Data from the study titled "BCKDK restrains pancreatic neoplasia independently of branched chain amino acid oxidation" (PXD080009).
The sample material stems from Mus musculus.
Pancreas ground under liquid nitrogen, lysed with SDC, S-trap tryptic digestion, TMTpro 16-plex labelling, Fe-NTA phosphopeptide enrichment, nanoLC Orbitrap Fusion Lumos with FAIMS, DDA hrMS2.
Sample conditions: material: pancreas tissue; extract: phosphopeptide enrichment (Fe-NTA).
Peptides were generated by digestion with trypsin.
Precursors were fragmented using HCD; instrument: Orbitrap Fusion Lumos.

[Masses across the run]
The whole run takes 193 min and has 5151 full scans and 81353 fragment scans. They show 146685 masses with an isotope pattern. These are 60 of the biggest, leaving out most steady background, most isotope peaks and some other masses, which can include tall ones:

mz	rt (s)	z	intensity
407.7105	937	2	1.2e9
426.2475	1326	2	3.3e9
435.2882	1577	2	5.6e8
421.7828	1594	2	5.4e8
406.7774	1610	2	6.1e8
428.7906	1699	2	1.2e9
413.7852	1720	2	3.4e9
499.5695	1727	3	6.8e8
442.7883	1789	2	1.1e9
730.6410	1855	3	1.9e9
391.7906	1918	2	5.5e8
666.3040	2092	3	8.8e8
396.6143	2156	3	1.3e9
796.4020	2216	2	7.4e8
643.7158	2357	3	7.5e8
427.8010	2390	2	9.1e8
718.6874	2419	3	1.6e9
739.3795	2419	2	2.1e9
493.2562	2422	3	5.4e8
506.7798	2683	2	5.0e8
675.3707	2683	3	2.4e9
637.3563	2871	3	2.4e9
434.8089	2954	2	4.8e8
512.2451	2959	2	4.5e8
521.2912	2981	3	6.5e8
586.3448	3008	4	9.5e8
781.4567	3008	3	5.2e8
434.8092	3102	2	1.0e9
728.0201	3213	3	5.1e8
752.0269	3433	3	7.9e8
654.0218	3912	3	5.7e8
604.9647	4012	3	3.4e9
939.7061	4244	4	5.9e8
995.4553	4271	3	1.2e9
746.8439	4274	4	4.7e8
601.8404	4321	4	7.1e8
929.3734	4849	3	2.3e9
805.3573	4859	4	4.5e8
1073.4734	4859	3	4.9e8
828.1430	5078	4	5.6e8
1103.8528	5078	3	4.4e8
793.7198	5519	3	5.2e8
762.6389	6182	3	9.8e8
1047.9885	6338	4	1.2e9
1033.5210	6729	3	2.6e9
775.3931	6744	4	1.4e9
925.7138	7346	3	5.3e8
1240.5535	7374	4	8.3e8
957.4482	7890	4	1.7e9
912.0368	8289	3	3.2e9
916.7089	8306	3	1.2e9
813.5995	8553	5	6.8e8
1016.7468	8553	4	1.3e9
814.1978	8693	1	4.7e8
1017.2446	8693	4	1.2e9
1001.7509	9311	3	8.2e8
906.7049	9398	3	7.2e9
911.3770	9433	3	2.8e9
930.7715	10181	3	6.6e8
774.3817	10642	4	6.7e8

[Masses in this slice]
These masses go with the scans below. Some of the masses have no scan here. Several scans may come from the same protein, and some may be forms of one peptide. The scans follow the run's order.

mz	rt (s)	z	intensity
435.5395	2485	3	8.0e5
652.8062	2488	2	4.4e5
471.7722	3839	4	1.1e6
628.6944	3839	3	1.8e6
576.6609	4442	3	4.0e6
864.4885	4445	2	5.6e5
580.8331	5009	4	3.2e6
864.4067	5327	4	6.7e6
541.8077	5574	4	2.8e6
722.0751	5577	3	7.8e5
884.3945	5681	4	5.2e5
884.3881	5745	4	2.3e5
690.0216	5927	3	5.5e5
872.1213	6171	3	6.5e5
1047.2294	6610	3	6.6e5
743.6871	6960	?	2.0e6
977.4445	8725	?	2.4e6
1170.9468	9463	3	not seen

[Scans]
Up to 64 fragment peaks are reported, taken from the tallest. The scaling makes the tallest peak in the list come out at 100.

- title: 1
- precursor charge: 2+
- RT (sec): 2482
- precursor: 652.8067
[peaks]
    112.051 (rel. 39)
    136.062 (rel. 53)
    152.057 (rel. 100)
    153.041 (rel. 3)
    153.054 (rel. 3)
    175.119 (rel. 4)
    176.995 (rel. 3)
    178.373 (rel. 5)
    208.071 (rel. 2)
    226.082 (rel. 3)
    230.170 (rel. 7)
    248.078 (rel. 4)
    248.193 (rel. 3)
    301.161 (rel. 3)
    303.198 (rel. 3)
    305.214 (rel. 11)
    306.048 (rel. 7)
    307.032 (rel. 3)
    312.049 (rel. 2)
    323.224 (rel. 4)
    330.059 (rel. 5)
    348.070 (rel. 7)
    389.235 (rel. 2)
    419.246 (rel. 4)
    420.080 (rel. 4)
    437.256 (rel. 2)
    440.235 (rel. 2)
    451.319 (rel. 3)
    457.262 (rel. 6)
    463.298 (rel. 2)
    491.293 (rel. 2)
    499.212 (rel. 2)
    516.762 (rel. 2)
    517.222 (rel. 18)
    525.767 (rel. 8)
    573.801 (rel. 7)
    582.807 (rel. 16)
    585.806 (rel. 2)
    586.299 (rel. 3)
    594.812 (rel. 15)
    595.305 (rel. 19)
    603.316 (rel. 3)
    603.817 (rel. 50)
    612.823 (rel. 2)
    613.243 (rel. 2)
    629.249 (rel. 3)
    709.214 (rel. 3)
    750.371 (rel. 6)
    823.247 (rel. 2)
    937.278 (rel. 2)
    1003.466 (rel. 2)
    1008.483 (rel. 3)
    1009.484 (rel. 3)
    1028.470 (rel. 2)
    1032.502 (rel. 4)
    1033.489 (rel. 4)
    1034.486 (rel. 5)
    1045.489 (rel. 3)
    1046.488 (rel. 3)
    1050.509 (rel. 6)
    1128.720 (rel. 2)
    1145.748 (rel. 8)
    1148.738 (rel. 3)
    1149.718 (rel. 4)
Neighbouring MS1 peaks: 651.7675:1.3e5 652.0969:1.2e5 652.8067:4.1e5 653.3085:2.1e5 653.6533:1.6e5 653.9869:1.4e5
What each peak is: y1 175.119, y3-H3PO4 301.161, intact tag 305.214, y4-H3PO4 457.262, a1 463.298, b1 491.293, b7-H3PO4²⁺ 516.762, p-H3PO4²⁺ 603.817, b4 750.371, b7-H3PO4 1032.502
Rank 1: [TMTpro]-WGSDRGS[Phospho]R 98%
Source protein: Acyl-CoA-binding domain-containing protein 5 (Acbd5, Q5XG73)

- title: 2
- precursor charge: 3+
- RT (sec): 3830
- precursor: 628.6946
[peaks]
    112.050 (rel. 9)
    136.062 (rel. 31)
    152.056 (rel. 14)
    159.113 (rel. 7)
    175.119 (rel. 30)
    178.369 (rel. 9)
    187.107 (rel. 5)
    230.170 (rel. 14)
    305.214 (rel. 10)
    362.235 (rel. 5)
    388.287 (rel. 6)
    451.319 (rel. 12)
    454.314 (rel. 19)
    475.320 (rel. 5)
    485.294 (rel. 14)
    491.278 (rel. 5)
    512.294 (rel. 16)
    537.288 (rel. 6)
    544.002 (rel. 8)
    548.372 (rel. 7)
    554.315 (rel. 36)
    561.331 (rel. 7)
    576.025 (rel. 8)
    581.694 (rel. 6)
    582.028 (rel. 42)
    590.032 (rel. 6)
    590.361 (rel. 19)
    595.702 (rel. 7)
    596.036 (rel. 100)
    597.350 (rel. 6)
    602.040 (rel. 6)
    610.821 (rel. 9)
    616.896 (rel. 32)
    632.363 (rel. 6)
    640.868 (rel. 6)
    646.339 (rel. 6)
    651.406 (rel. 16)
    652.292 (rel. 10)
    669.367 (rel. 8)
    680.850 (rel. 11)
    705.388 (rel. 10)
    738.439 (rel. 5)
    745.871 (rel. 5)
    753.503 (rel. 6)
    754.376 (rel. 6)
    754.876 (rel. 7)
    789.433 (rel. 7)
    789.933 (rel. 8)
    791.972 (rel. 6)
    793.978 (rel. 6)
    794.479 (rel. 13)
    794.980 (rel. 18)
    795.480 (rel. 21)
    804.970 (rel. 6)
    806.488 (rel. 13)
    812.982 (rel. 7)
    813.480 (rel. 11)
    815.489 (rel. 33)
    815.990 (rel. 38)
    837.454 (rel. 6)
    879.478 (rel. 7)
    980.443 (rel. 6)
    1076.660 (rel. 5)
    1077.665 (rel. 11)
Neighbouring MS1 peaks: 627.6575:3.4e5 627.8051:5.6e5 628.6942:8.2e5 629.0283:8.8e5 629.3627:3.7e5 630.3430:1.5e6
What each peak is: y1 175.119, intact tag 305.214, b1 362.235, b3²⁺ 454.314, b2 475.320, y4 485.294, y5-H3PO4 554.315, p-H3PO4³⁺ 596.036, b6²⁺ 616.896, b7-H3PO4²⁺ 651.406, y5 652.292, y9²⁺ 705.388, b10-H3PO4²⁺ 806.488, y8-H3PO4 879.478
Rank 1: [TMTpro]-GLK[TMTpro]PLDS[Phospho]PGRR 99%
Source protein: Thyroid hormone receptor interactor 11 (Trip11, B2RY51)

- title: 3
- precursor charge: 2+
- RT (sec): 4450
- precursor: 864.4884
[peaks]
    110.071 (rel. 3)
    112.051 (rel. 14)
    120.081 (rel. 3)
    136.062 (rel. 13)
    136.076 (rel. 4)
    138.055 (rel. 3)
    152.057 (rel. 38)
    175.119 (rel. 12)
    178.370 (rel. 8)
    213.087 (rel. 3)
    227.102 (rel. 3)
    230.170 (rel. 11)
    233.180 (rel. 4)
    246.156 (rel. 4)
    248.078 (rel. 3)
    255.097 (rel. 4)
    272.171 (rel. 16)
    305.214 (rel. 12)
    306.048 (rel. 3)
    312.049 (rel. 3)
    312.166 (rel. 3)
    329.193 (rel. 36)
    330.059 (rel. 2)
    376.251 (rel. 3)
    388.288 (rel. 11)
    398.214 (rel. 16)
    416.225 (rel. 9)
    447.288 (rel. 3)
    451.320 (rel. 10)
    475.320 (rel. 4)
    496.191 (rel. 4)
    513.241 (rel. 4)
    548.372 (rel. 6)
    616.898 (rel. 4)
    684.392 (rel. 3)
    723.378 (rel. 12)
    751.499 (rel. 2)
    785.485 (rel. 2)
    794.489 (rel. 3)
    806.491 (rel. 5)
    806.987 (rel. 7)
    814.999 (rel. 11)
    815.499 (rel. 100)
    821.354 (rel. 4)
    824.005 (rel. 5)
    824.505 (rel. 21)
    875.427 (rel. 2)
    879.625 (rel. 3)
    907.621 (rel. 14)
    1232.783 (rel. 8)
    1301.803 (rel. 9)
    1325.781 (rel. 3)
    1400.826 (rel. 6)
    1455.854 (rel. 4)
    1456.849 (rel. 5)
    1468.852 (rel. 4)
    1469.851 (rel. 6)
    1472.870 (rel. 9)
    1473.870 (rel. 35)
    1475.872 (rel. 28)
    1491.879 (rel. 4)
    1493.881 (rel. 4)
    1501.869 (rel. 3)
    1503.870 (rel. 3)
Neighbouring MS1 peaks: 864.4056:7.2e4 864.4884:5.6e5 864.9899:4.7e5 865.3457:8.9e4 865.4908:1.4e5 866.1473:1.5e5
Compared with scan 2, the neutral mass is about 156.10 Da lighter. Recurring here: that scan's b2, b6²⁺ and y1. Moved by the same mass: scan 2's y4 to 329.193 (y3 here), y5 to 496.191 (y4 here).
What each peak is: y1 175.119, intact tag 305.214, y3-NH3 312.166, y3 329.193, y4-H3PO4 398.214, b2 475.320, y4 496.191, y5-H3PO4 513.241, b6²⁺ 616.898, y7-H3PO4 723.378, p-H3PO4²⁺ 815.499, y7 821.354, a3 879.625, b3 907.621, b6 1232.783, b7-H3PO4 1301.803
Rank 1: [TMTpro]-GLK[TMTpro]PLDS[Phospho]PGR 99%
Source protein: Thyroid hormone receptor interactor 11 (Trip11, B2RY51)

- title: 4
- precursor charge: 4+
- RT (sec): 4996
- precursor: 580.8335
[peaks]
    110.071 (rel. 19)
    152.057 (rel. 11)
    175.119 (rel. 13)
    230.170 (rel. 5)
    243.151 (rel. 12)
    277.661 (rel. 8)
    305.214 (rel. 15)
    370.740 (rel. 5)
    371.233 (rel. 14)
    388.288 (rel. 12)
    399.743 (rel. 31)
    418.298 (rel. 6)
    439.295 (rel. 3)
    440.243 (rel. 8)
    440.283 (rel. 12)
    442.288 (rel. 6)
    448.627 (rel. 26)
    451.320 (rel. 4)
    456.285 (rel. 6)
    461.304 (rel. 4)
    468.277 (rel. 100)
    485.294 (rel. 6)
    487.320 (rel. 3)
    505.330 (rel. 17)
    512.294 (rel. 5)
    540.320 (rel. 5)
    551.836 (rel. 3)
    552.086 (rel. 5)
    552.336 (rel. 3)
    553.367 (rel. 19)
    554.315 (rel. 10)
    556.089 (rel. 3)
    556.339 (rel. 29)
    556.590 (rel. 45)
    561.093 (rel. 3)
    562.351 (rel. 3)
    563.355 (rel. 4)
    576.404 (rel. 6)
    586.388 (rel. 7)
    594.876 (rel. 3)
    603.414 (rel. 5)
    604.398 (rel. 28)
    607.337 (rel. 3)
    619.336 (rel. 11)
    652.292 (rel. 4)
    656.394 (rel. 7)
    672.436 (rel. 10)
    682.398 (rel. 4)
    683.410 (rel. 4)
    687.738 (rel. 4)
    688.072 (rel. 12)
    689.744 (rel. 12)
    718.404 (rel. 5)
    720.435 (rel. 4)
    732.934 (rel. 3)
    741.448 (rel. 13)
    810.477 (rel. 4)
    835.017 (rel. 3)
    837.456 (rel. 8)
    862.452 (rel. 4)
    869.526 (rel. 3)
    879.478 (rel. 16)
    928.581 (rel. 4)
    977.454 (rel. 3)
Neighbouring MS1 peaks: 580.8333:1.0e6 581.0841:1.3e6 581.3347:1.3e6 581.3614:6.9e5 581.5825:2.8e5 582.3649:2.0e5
Relative to scan 2, the neutral mass is about 436.24 Da heavier. Shared peaks include scan 2's y1, y4 and y5. Moved by the same mass, divided by the ion's charge: scan 2's b3²⁺ to 672.436 (b7²⁺ here), b6²⁺ to 835.017 (b10²⁺ here).
What each peak is: immonium H 110.071, y1 175.119, y4²⁺ 243.151, y5-H3PO4²⁺ 277.661, intact tag 305.214, b4²⁺ 371.233, b5²⁺ 399.743, b1 418.298, y8-H3PO4²⁺ 440.243, b7³⁺ 448.627, b6²⁺ 456.285, y4 485.294, b2-H2O 487.320, b2 505.330, y5-H3PO4 554.315, p-H3PO4⁴⁺ 556.339, p-H3PO4⁴⁺ M+1 556.590, a3 576.404, b3-H2O 586.388, internal-GLK[TMTpro] 603.414, b3 604.398, y5 652.292, y9-H3PO4²⁺ 656.394, b7²⁺ 672.436, b10²⁺ 835.017, b11-H3PO4²⁺ 869.526, y8-H3PO4 879.478, y8 977.454
Rank 1: [TMTpro]-LSVHGLK[TMTpro]PLDS[Phospho]PGRR 99%
Source protein: Thyroid hormone receptor interactor 11 (Trip11, B2RY51)

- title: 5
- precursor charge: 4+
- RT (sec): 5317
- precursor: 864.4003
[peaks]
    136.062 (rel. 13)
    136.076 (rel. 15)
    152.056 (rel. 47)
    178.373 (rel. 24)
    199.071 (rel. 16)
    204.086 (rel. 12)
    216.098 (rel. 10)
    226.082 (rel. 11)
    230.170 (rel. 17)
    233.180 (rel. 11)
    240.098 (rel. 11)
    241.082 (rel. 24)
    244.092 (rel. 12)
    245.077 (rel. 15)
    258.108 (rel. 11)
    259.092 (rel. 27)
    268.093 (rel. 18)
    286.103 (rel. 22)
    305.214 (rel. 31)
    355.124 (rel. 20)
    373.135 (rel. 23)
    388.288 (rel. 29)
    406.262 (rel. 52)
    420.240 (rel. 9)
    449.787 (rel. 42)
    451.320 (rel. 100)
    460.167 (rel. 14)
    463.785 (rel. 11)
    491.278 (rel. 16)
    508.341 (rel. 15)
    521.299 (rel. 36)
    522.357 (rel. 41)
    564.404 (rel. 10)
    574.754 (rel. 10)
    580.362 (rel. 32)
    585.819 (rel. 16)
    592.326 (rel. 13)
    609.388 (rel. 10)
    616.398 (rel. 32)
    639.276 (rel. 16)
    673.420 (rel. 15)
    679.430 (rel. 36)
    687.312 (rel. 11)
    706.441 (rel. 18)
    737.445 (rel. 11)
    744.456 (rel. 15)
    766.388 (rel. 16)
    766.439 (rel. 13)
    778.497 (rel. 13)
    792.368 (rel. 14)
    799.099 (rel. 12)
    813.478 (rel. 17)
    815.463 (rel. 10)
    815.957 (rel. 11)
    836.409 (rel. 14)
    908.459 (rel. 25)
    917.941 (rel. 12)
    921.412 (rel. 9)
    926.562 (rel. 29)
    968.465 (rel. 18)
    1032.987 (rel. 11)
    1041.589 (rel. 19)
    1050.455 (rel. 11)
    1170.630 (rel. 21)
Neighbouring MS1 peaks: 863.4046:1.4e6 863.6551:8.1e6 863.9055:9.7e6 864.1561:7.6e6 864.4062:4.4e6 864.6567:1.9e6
What each peak is: immonium Y 136.076, b2-H3PO4 199.071, b3-H3PO4 286.103, intact tag 305.214, b4-H3PO4 373.135, y1 451.320, b5-H3PO4 460.167, y2 522.357, y4 737.445, y11²⁺ 836.409, y17³⁺ 908.459, y12²⁺ 917.941, y13²⁺ 968.465, y14²⁺ 1032.987
Rank 1: [Acetyl]-SS[Phospho]SSSSSPK[TMTpro]EETYEEDREFESQAK[TMTpro] 35% / [Acetyl]-S[Phospho]SSSSSSPK[TMTpro]EETYEEDREFESQAK[TMTpro] 25% / [Acetyl]-SSS[Phospho]SSSSPK[TMTpro]EETYEEDREFESQAK[TMTpro] 15% / [Acetyl]-SSSSSSS[Phospho]PK[TMTpro]EETYEEDREFESQAK[TMTpro] 10%
The site of the modification is ambiguous.
Source protein: Heterogeneous nuclear ribonucleoprotein L-like (Hnrnpll, Q921F4)

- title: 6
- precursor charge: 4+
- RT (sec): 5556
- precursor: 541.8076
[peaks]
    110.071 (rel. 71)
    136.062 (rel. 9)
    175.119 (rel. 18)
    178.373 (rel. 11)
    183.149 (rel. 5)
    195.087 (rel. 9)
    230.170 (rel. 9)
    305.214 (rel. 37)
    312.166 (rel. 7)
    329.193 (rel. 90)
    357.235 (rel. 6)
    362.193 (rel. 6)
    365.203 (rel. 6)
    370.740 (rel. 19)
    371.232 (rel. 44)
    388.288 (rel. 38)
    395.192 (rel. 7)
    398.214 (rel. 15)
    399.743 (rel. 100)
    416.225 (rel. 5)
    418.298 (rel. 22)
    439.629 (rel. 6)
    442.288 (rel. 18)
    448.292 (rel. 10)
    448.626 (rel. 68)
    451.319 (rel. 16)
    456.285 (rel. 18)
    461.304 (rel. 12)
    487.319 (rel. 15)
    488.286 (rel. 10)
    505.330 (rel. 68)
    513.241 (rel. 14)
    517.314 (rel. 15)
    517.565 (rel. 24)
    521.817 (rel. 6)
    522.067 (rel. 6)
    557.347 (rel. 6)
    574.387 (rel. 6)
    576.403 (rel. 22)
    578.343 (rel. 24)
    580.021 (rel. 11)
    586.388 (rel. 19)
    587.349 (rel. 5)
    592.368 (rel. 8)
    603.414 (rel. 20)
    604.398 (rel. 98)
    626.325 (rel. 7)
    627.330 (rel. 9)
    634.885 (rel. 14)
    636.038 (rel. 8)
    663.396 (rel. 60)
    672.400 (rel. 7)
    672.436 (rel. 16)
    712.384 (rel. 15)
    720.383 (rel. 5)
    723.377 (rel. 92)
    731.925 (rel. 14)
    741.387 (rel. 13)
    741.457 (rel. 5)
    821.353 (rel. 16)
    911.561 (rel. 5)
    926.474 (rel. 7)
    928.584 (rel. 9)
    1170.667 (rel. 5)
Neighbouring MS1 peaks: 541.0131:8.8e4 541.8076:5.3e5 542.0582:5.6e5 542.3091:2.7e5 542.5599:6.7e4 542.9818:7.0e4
Against scan 4, the neutral mass is about 156.10 Da lighter. Recurring here: that scan's b2, b3, b4²⁺, b5²⁺, b6²⁺, b7²⁺, b7³⁺ and y1. Moved by the same mass: that scan's y4 to 329.193 (y3 here), y8 to 821.353 (y7 here).
What each peak is: immonium H 110.071, y1 175.119, internal-HG 195.087, intact tag 305.214, y3-NH3 312.166, y3 329.193, y7-H3PO4²⁺ 362.193, b4²⁺ 371.232, y4-H3PO4 398.214, b5²⁺ 399.743, b1 418.298, b7³⁺ 448.626, b6²⁺ 456.285, b2-H2O 487.319, b2 505.330, y5-H3PO4 513.241, p-H3PO4⁴⁺ 517.314, p-H3PO4⁴⁺ M+1 517.565, a3 576.403, y8-H3PO4²⁺ 578.343, b3-H2O 586.388, internal-GLK[TMTpro] 603.414, b3 604.398, y6-H3PO4 626.325, y8²⁺ 627.330, y9-H3PO4²⁺ 634.885, y10-H3PO4²⁺ 663.396, b7²⁺ 672.436, y10²⁺ 712.384, y7-H3PO4 723.377, y11-H3PO4²⁺ 731.925, b4 741.457, y7 821.353, b6 911.561
Rank 1: [TMTpro]-LSVHGLK[TMTpro]PLDS[Phospho]PGR 99%
Source protein: Thyroid hormone receptor interactor 11 (Trip11, B2RY51)

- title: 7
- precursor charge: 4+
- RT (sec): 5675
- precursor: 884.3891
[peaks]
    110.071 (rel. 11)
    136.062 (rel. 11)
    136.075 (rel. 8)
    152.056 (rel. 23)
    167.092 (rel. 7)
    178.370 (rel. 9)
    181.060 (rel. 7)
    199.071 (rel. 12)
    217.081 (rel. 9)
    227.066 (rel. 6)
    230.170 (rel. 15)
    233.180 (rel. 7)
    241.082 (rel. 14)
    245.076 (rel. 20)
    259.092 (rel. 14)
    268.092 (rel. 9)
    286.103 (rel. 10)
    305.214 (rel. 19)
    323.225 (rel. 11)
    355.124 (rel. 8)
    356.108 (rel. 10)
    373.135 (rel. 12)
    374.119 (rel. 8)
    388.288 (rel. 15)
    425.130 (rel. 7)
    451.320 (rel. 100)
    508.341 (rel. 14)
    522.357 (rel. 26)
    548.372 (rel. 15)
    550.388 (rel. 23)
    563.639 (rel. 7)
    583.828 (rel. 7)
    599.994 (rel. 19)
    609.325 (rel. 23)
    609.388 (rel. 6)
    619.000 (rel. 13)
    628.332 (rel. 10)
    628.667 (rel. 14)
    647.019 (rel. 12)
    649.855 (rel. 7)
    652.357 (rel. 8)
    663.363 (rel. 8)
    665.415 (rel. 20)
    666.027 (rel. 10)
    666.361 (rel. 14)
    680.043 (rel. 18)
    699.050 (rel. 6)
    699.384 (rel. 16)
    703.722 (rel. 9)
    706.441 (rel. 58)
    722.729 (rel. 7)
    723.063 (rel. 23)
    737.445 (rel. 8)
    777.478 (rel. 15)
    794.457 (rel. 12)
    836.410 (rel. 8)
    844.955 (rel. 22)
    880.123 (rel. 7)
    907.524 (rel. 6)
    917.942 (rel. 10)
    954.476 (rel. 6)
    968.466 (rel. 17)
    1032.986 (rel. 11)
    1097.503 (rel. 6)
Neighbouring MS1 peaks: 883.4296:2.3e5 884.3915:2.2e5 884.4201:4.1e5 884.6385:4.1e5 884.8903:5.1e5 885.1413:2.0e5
What each peak is: immonium Y 136.075, b2-H2O 199.071, b2 217.081, b3-H3PO4 286.103, intact tag 305.214, internal-EED-H2O 356.108, b4-H3PO4 373.135, internal-EED 374.119, y1 451.320, y2 522.357, y8²⁺ 649.855, y4 737.445, y11²⁺ 836.410, y12²⁺ 917.942, y13²⁺ 968.466, y14²⁺ 1032.986, y15²⁺ 1097.503
Rank 1: [Acetyl]-SSS[Phospho]SSSS[Phospho]PK[TMTpro]EETYEEDREFESQAK[TMTpro] 30% / [Acetyl]-SSSSSS[Phospho]S[Phospho]PK[TMTpro]EETYEEDREFESQAK[TMTpro] 10% / [Acetyl]-SSSS[Phospho]SSS[Phospho]PK[TMTpro]EETYEEDREFESQAK[TMTpro] 10% / [Acetyl]-SSS[Phospho]SS[Phospho]SSPK[TMTpro]EETYEEDREFESQAK[TMTpro] 10%
The site of the modification is ambiguous.
Source protein: Heterogeneous nuclear ribonucleoprotein L-like (Hnrnpll, Q921F4), if the peptide is right

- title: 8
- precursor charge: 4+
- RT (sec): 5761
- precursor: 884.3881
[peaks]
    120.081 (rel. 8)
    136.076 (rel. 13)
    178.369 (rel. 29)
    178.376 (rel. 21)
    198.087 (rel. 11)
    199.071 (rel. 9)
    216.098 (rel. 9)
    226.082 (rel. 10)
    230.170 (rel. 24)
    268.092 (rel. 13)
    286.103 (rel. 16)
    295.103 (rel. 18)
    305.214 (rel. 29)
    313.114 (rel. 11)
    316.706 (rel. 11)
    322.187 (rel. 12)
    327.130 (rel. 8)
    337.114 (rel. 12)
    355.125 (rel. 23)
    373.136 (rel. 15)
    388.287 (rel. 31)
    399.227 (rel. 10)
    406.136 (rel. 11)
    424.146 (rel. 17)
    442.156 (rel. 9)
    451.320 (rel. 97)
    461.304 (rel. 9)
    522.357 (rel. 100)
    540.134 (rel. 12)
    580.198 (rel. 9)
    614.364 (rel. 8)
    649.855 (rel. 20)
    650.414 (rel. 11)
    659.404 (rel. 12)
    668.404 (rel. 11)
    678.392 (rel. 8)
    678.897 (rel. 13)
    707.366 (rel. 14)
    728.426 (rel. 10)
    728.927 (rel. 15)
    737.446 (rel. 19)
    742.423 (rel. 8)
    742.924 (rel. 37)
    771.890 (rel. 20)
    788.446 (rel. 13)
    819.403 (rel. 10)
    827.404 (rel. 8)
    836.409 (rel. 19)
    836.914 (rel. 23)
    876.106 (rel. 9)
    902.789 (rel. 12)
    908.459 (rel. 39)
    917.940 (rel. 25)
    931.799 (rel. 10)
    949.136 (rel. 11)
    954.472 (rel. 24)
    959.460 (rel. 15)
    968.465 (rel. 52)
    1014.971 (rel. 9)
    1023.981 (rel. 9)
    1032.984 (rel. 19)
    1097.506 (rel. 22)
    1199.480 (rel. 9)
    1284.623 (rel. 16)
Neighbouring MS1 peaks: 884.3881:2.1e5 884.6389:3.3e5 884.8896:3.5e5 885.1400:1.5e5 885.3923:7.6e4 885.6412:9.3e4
What each peak is: immonium F 120.081, immonium Y 136.076, internal-SQ-H2O 198.087, b2-H3PO4 199.071, internal-SQ 216.098, b3-H3PO4 286.103, intact tag 305.214, b4-H3PO4 373.136, y1 451.320, y2 522.357, b5-H2O 540.134, y8²⁺ 649.855, y3 650.414, internal-PK[TMTpro]E 659.404, y9²⁺ 707.366, y4 737.446, y10²⁺ 771.890, internal-PK[TMTpro]EE 788.446, y11-H2O²⁺ 827.404, y11²⁺ 836.409, y11²⁺ M+1 836.914, y16³⁺ 876.106, y17³⁺ 908.459, y12²⁺ 917.940, y13-H2O²⁺ 959.460, y13²⁺ 968.465, y14-H2O²⁺ 1023.981, y14²⁺ 1032.984, y15²⁺ 1097.506
Rank 1: [Acetyl]-SS[Phospho]SSSSS[Phospho]PK[TMTpro]EETYEEDREFESQAK[TMTpro] 25% / [Acetyl]-SSS[Phospho]SSSS[Phospho]PK[TMTpro]EETYEEDREFESQAK[TMTpro] 15% / [Acetyl]-SS[Phospho]SSS[Phospho]SSPK[TMTpro]EETYEEDREFESQAK[TMTpro] 15% / [Acetyl]-SSS[Phospho]SS[Phospho]SSPK[TMTpro]EETYEEDREFESQAK[TMTpro] 5%
The site of the modification is ambiguous.
Source protein: Heterogeneous nuclear ribonucleoprotein L-like (Hnrnpll, Q921F4), if the peptide is right

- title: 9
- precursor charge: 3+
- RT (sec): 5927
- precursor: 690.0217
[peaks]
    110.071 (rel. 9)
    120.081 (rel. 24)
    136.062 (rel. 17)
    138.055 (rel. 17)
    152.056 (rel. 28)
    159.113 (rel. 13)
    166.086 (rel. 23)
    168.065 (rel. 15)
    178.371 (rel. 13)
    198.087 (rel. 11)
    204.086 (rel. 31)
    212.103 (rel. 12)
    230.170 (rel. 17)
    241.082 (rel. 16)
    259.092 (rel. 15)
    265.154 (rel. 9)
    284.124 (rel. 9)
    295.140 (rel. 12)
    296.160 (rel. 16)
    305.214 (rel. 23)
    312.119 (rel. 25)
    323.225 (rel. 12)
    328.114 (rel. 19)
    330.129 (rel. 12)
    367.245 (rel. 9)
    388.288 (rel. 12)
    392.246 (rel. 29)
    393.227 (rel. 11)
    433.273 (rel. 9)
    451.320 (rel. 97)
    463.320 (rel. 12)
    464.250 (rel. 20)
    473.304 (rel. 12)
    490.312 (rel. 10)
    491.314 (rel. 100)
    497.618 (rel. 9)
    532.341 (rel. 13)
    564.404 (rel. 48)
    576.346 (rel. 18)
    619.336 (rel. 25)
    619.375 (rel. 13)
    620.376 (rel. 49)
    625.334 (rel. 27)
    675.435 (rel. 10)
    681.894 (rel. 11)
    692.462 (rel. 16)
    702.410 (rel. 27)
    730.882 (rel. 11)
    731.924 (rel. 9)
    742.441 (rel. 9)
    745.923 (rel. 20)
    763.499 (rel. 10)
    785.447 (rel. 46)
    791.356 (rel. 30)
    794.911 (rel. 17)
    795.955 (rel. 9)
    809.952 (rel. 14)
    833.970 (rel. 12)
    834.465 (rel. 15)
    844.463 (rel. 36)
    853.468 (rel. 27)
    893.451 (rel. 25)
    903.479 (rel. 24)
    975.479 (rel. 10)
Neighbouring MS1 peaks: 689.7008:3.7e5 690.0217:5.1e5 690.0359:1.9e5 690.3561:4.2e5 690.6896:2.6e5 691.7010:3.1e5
What each peak is: immonium F 120.081, y1 166.086, y2 265.154, intact tag 305.214, internal-PLR 367.245, b1 392.246, a2 463.320, b2-H2O 473.304, b2 491.314, b8-H3PO4²⁺ 576.346, b8²⁺ 625.334, b10-H3PO4²⁺ 681.894, b4 702.410, b10²⁺ 730.882, b11-H3PO4²⁺ 745.923, b5-H3PO4 785.447, b11²⁺ 794.911, b12-H3PO4²⁺ 809.952, b13-H3PO4²⁺ 853.468, b13-H2O²⁺ 893.451
Rank 1: [TMTpro]-SVPNT[Phospho]PLRPNQQSVF 99%
Source protein: Thyroid hormone receptor interactor 11 (Trip11, B2RY51)

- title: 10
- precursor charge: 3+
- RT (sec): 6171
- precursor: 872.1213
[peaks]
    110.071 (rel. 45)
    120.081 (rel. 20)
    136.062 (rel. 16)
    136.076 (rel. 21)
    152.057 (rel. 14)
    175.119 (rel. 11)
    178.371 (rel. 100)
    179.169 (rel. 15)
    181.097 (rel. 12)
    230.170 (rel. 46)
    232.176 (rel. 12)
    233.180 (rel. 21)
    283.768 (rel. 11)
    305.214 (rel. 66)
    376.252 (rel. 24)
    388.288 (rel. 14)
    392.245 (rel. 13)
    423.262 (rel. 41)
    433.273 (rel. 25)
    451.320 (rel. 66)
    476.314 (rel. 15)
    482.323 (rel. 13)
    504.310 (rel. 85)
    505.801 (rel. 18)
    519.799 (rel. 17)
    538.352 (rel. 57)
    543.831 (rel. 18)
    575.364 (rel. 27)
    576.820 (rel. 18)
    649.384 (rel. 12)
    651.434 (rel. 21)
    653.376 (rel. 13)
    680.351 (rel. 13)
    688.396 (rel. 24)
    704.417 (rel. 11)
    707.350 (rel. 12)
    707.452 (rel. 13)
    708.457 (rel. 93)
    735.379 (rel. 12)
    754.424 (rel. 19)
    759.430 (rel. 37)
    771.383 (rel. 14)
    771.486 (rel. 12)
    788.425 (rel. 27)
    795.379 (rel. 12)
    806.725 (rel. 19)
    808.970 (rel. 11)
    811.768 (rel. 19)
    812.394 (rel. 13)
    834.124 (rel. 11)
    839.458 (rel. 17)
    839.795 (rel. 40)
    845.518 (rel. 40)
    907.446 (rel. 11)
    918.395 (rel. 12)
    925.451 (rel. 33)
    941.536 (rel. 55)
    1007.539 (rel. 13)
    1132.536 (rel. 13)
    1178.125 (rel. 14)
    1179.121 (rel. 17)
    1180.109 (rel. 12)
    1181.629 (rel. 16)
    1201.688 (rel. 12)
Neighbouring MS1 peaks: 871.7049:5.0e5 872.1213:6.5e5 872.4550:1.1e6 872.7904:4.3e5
What each peak is: immonium H 110.071, immonium Y 136.076, intact tag 305.214, b1 376.252, y5²⁺ 423.262, b2 433.273, y1 451.320, a3 476.314, b3 504.310, y2 538.352, y8²⁺ 543.831, y3 651.434, b5 688.396, y4 708.457, b6 759.430, y12²⁺ 788.425, p-H3PO4³⁺ 839.458, p-H3PO4³⁺ M+1 839.795, y5 845.518, b8-H3PO4 941.536, y9 1201.688
Rank 1: [TMTpro]-AGAPSALS[Phospho]PNYDAGLHGLSK[TMTpro] 99%
Source protein: Transcription factor E2-alpha (Tcf3, P15806)

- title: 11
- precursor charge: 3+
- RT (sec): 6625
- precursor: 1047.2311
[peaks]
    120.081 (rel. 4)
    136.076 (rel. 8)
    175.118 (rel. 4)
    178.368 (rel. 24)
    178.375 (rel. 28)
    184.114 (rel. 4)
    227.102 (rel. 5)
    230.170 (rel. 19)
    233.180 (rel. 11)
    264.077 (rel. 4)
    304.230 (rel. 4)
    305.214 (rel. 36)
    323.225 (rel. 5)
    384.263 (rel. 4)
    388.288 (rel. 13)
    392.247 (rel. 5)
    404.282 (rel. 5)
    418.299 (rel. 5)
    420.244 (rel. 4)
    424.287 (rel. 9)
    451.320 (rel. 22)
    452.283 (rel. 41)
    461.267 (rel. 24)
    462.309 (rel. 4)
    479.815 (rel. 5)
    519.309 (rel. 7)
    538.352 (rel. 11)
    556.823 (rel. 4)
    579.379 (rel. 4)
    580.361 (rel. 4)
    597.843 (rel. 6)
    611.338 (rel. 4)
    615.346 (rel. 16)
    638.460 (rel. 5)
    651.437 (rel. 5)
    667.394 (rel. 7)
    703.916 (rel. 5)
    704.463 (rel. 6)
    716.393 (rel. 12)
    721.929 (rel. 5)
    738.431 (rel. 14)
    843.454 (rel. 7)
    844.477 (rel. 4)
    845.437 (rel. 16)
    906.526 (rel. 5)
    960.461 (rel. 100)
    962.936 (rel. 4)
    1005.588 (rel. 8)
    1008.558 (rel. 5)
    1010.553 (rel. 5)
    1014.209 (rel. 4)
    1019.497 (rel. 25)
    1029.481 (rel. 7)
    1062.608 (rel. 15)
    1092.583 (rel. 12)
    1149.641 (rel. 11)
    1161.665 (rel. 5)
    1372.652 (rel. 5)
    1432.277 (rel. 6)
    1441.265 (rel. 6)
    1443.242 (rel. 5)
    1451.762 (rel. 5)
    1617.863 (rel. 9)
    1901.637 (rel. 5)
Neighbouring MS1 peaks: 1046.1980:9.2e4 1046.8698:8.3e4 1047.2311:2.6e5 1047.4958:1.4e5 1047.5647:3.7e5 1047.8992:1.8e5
What each peak is: immonium Y 136.076, intact tag 305.214, b1 392.247, y1 451.320, b2-H3PO4 461.267, y2 538.352, y3 667.394, y4 738.431, y7 1005.588, y8 1062.608, y9 1149.641, y13 1617.863
Rank 1: [TMTpro]-SS[Phospho]PYGTLK[TMTpro]PEEISGPGLAESK[TMTpro] 65% / [TMTpro]-SSPY[Phospho]GTLK[TMTpro]PEEISGPGLAESK[TMTpro] 20% / [TMTpro]-SSPYGT[Phospho]LK[TMTpro]PEEISGPGLAESK[TMTpro] 5%
The site of the modification is ambiguous.
Source protein: Proline-rich coiled-coil 2B (Prrc2b, F8WHT3)

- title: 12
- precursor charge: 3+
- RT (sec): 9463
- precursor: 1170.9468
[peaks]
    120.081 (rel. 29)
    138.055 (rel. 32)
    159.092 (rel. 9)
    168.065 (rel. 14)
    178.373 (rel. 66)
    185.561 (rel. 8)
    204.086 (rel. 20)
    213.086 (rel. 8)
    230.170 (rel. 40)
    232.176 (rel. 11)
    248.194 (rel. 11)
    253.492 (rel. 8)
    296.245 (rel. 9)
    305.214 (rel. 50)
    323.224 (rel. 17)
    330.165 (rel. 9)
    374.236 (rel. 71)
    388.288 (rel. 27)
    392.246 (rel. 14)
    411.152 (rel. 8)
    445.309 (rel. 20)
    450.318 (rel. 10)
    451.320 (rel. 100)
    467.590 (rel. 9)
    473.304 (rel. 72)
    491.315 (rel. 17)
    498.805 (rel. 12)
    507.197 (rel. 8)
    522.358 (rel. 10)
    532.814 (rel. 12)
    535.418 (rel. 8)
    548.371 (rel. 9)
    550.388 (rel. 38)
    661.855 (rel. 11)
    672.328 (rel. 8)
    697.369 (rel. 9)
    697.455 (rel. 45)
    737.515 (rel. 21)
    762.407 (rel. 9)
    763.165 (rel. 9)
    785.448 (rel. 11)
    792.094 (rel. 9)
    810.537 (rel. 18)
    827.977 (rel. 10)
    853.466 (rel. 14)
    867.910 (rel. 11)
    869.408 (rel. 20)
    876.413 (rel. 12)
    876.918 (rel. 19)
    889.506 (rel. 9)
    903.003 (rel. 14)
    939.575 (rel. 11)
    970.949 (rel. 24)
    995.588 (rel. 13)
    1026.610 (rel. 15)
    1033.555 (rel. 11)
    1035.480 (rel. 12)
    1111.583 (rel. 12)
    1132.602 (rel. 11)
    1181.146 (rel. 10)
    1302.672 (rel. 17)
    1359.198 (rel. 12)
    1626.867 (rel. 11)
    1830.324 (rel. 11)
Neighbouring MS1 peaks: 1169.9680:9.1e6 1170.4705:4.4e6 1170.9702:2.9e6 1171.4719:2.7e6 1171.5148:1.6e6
What each peak is: immonium F 120.081, intact tag 305.214, internal-SEL 330.165, b1 392.246, y1 451.320, b2-H2O 473.304, b2 491.315, y2 550.388, y3 697.455, b5-H3PO4 785.448, y4 810.537, b13-H3PO4²⁺ 853.466, b14-H3PO4²⁺ 903.003, y5 939.575, b7-H3PO4 995.588, y6 1026.610, b16-H3PO4²⁺ 1033.555
Rank 1: [TMTpro]-SVPNT[Phospho]PLRPNQQSVFNSSFSELFVK[TMTpro] 90%
Source protein: Thyroid hormone receptor interactor 11 (Trip11, B2RY51)

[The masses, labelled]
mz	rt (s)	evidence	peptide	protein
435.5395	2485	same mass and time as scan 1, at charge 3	[TMTpro]-WGSDRGS[Phospho]R	Acbd5
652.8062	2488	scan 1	[TMTpro]-WGSDRGS[Phospho]R	Acbd5
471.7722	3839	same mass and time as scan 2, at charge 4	[TMTpro]-GLK[TMTpro]PLDS[Phospho]PGRR	Trip11
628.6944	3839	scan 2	[TMTpro]-GLK[TMTpro]PLDS[Phospho]PGRR	Trip11
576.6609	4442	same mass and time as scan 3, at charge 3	[TMTpro]-GLK[TMTpro]PLDS[Phospho]PGR	Trip11
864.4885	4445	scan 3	[TMTpro]-GLK[TMTpro]PLDS[Phospho]PGR	Trip11
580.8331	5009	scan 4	[TMTpro]-LSVHGLK[TMTpro]PLDS[Phospho]PGRR	Trip11
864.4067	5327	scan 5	[Acetyl]-SS[Phospho]SSSSSPK[TMTpro]EETYEEDREFESQAK[TMTpro] (site uncertain)	Hnrnpll
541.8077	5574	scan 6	[TMTpro]-LSVHGLK[TMTpro]PLDS[Phospho]PGR	Trip11
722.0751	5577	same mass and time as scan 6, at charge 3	[TMTpro]-LSVHGLK[TMTpro]PLDS[Phospho]PGR	Trip11
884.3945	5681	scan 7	[Acetyl]-SSS[Phospho]SSSS[Phospho]PK[TMTpro]EETYEEDREFESQAK[TMTpro] (only a guess)	Hnrnpll, if the peptide is right
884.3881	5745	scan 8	[Acetyl]-SS[Phospho]SSSSS[Phospho]PK[TMTpro]EETYEEDREFESQAK[TMTpro] (only a guess)	Hnrnpll, if the peptide is right
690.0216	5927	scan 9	[TMTpro]-SVPNT[Phospho]PLRPNQQSVF	Trip11
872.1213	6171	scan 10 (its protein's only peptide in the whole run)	[TMTpro]-AGAPSALS[Phospho]PNYDAGLHGLSK[TMTpro]	Tcf3 (rests on one peptide)
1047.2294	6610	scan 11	[TMTpro]-SS[Phospho]PYGTLK[TMTpro]PEEISGPGLAESK[TMTpro] (site uncertain)	Prrc2b
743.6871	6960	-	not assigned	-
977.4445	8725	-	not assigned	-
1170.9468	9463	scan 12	[TMTpro]-SVPNT[Phospho]PLRPNQQSVFNSSFSELFVK[TMTpro]	Trip11

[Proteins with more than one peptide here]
- Scans 2, 3, 4, 6, 9 and 12: 6 peptides of Thyroid hormone receptor interactor 11 (Trip11, B2RY51). These scans cover residues 1839-1863 and 1878-1892 of its 1976 residues.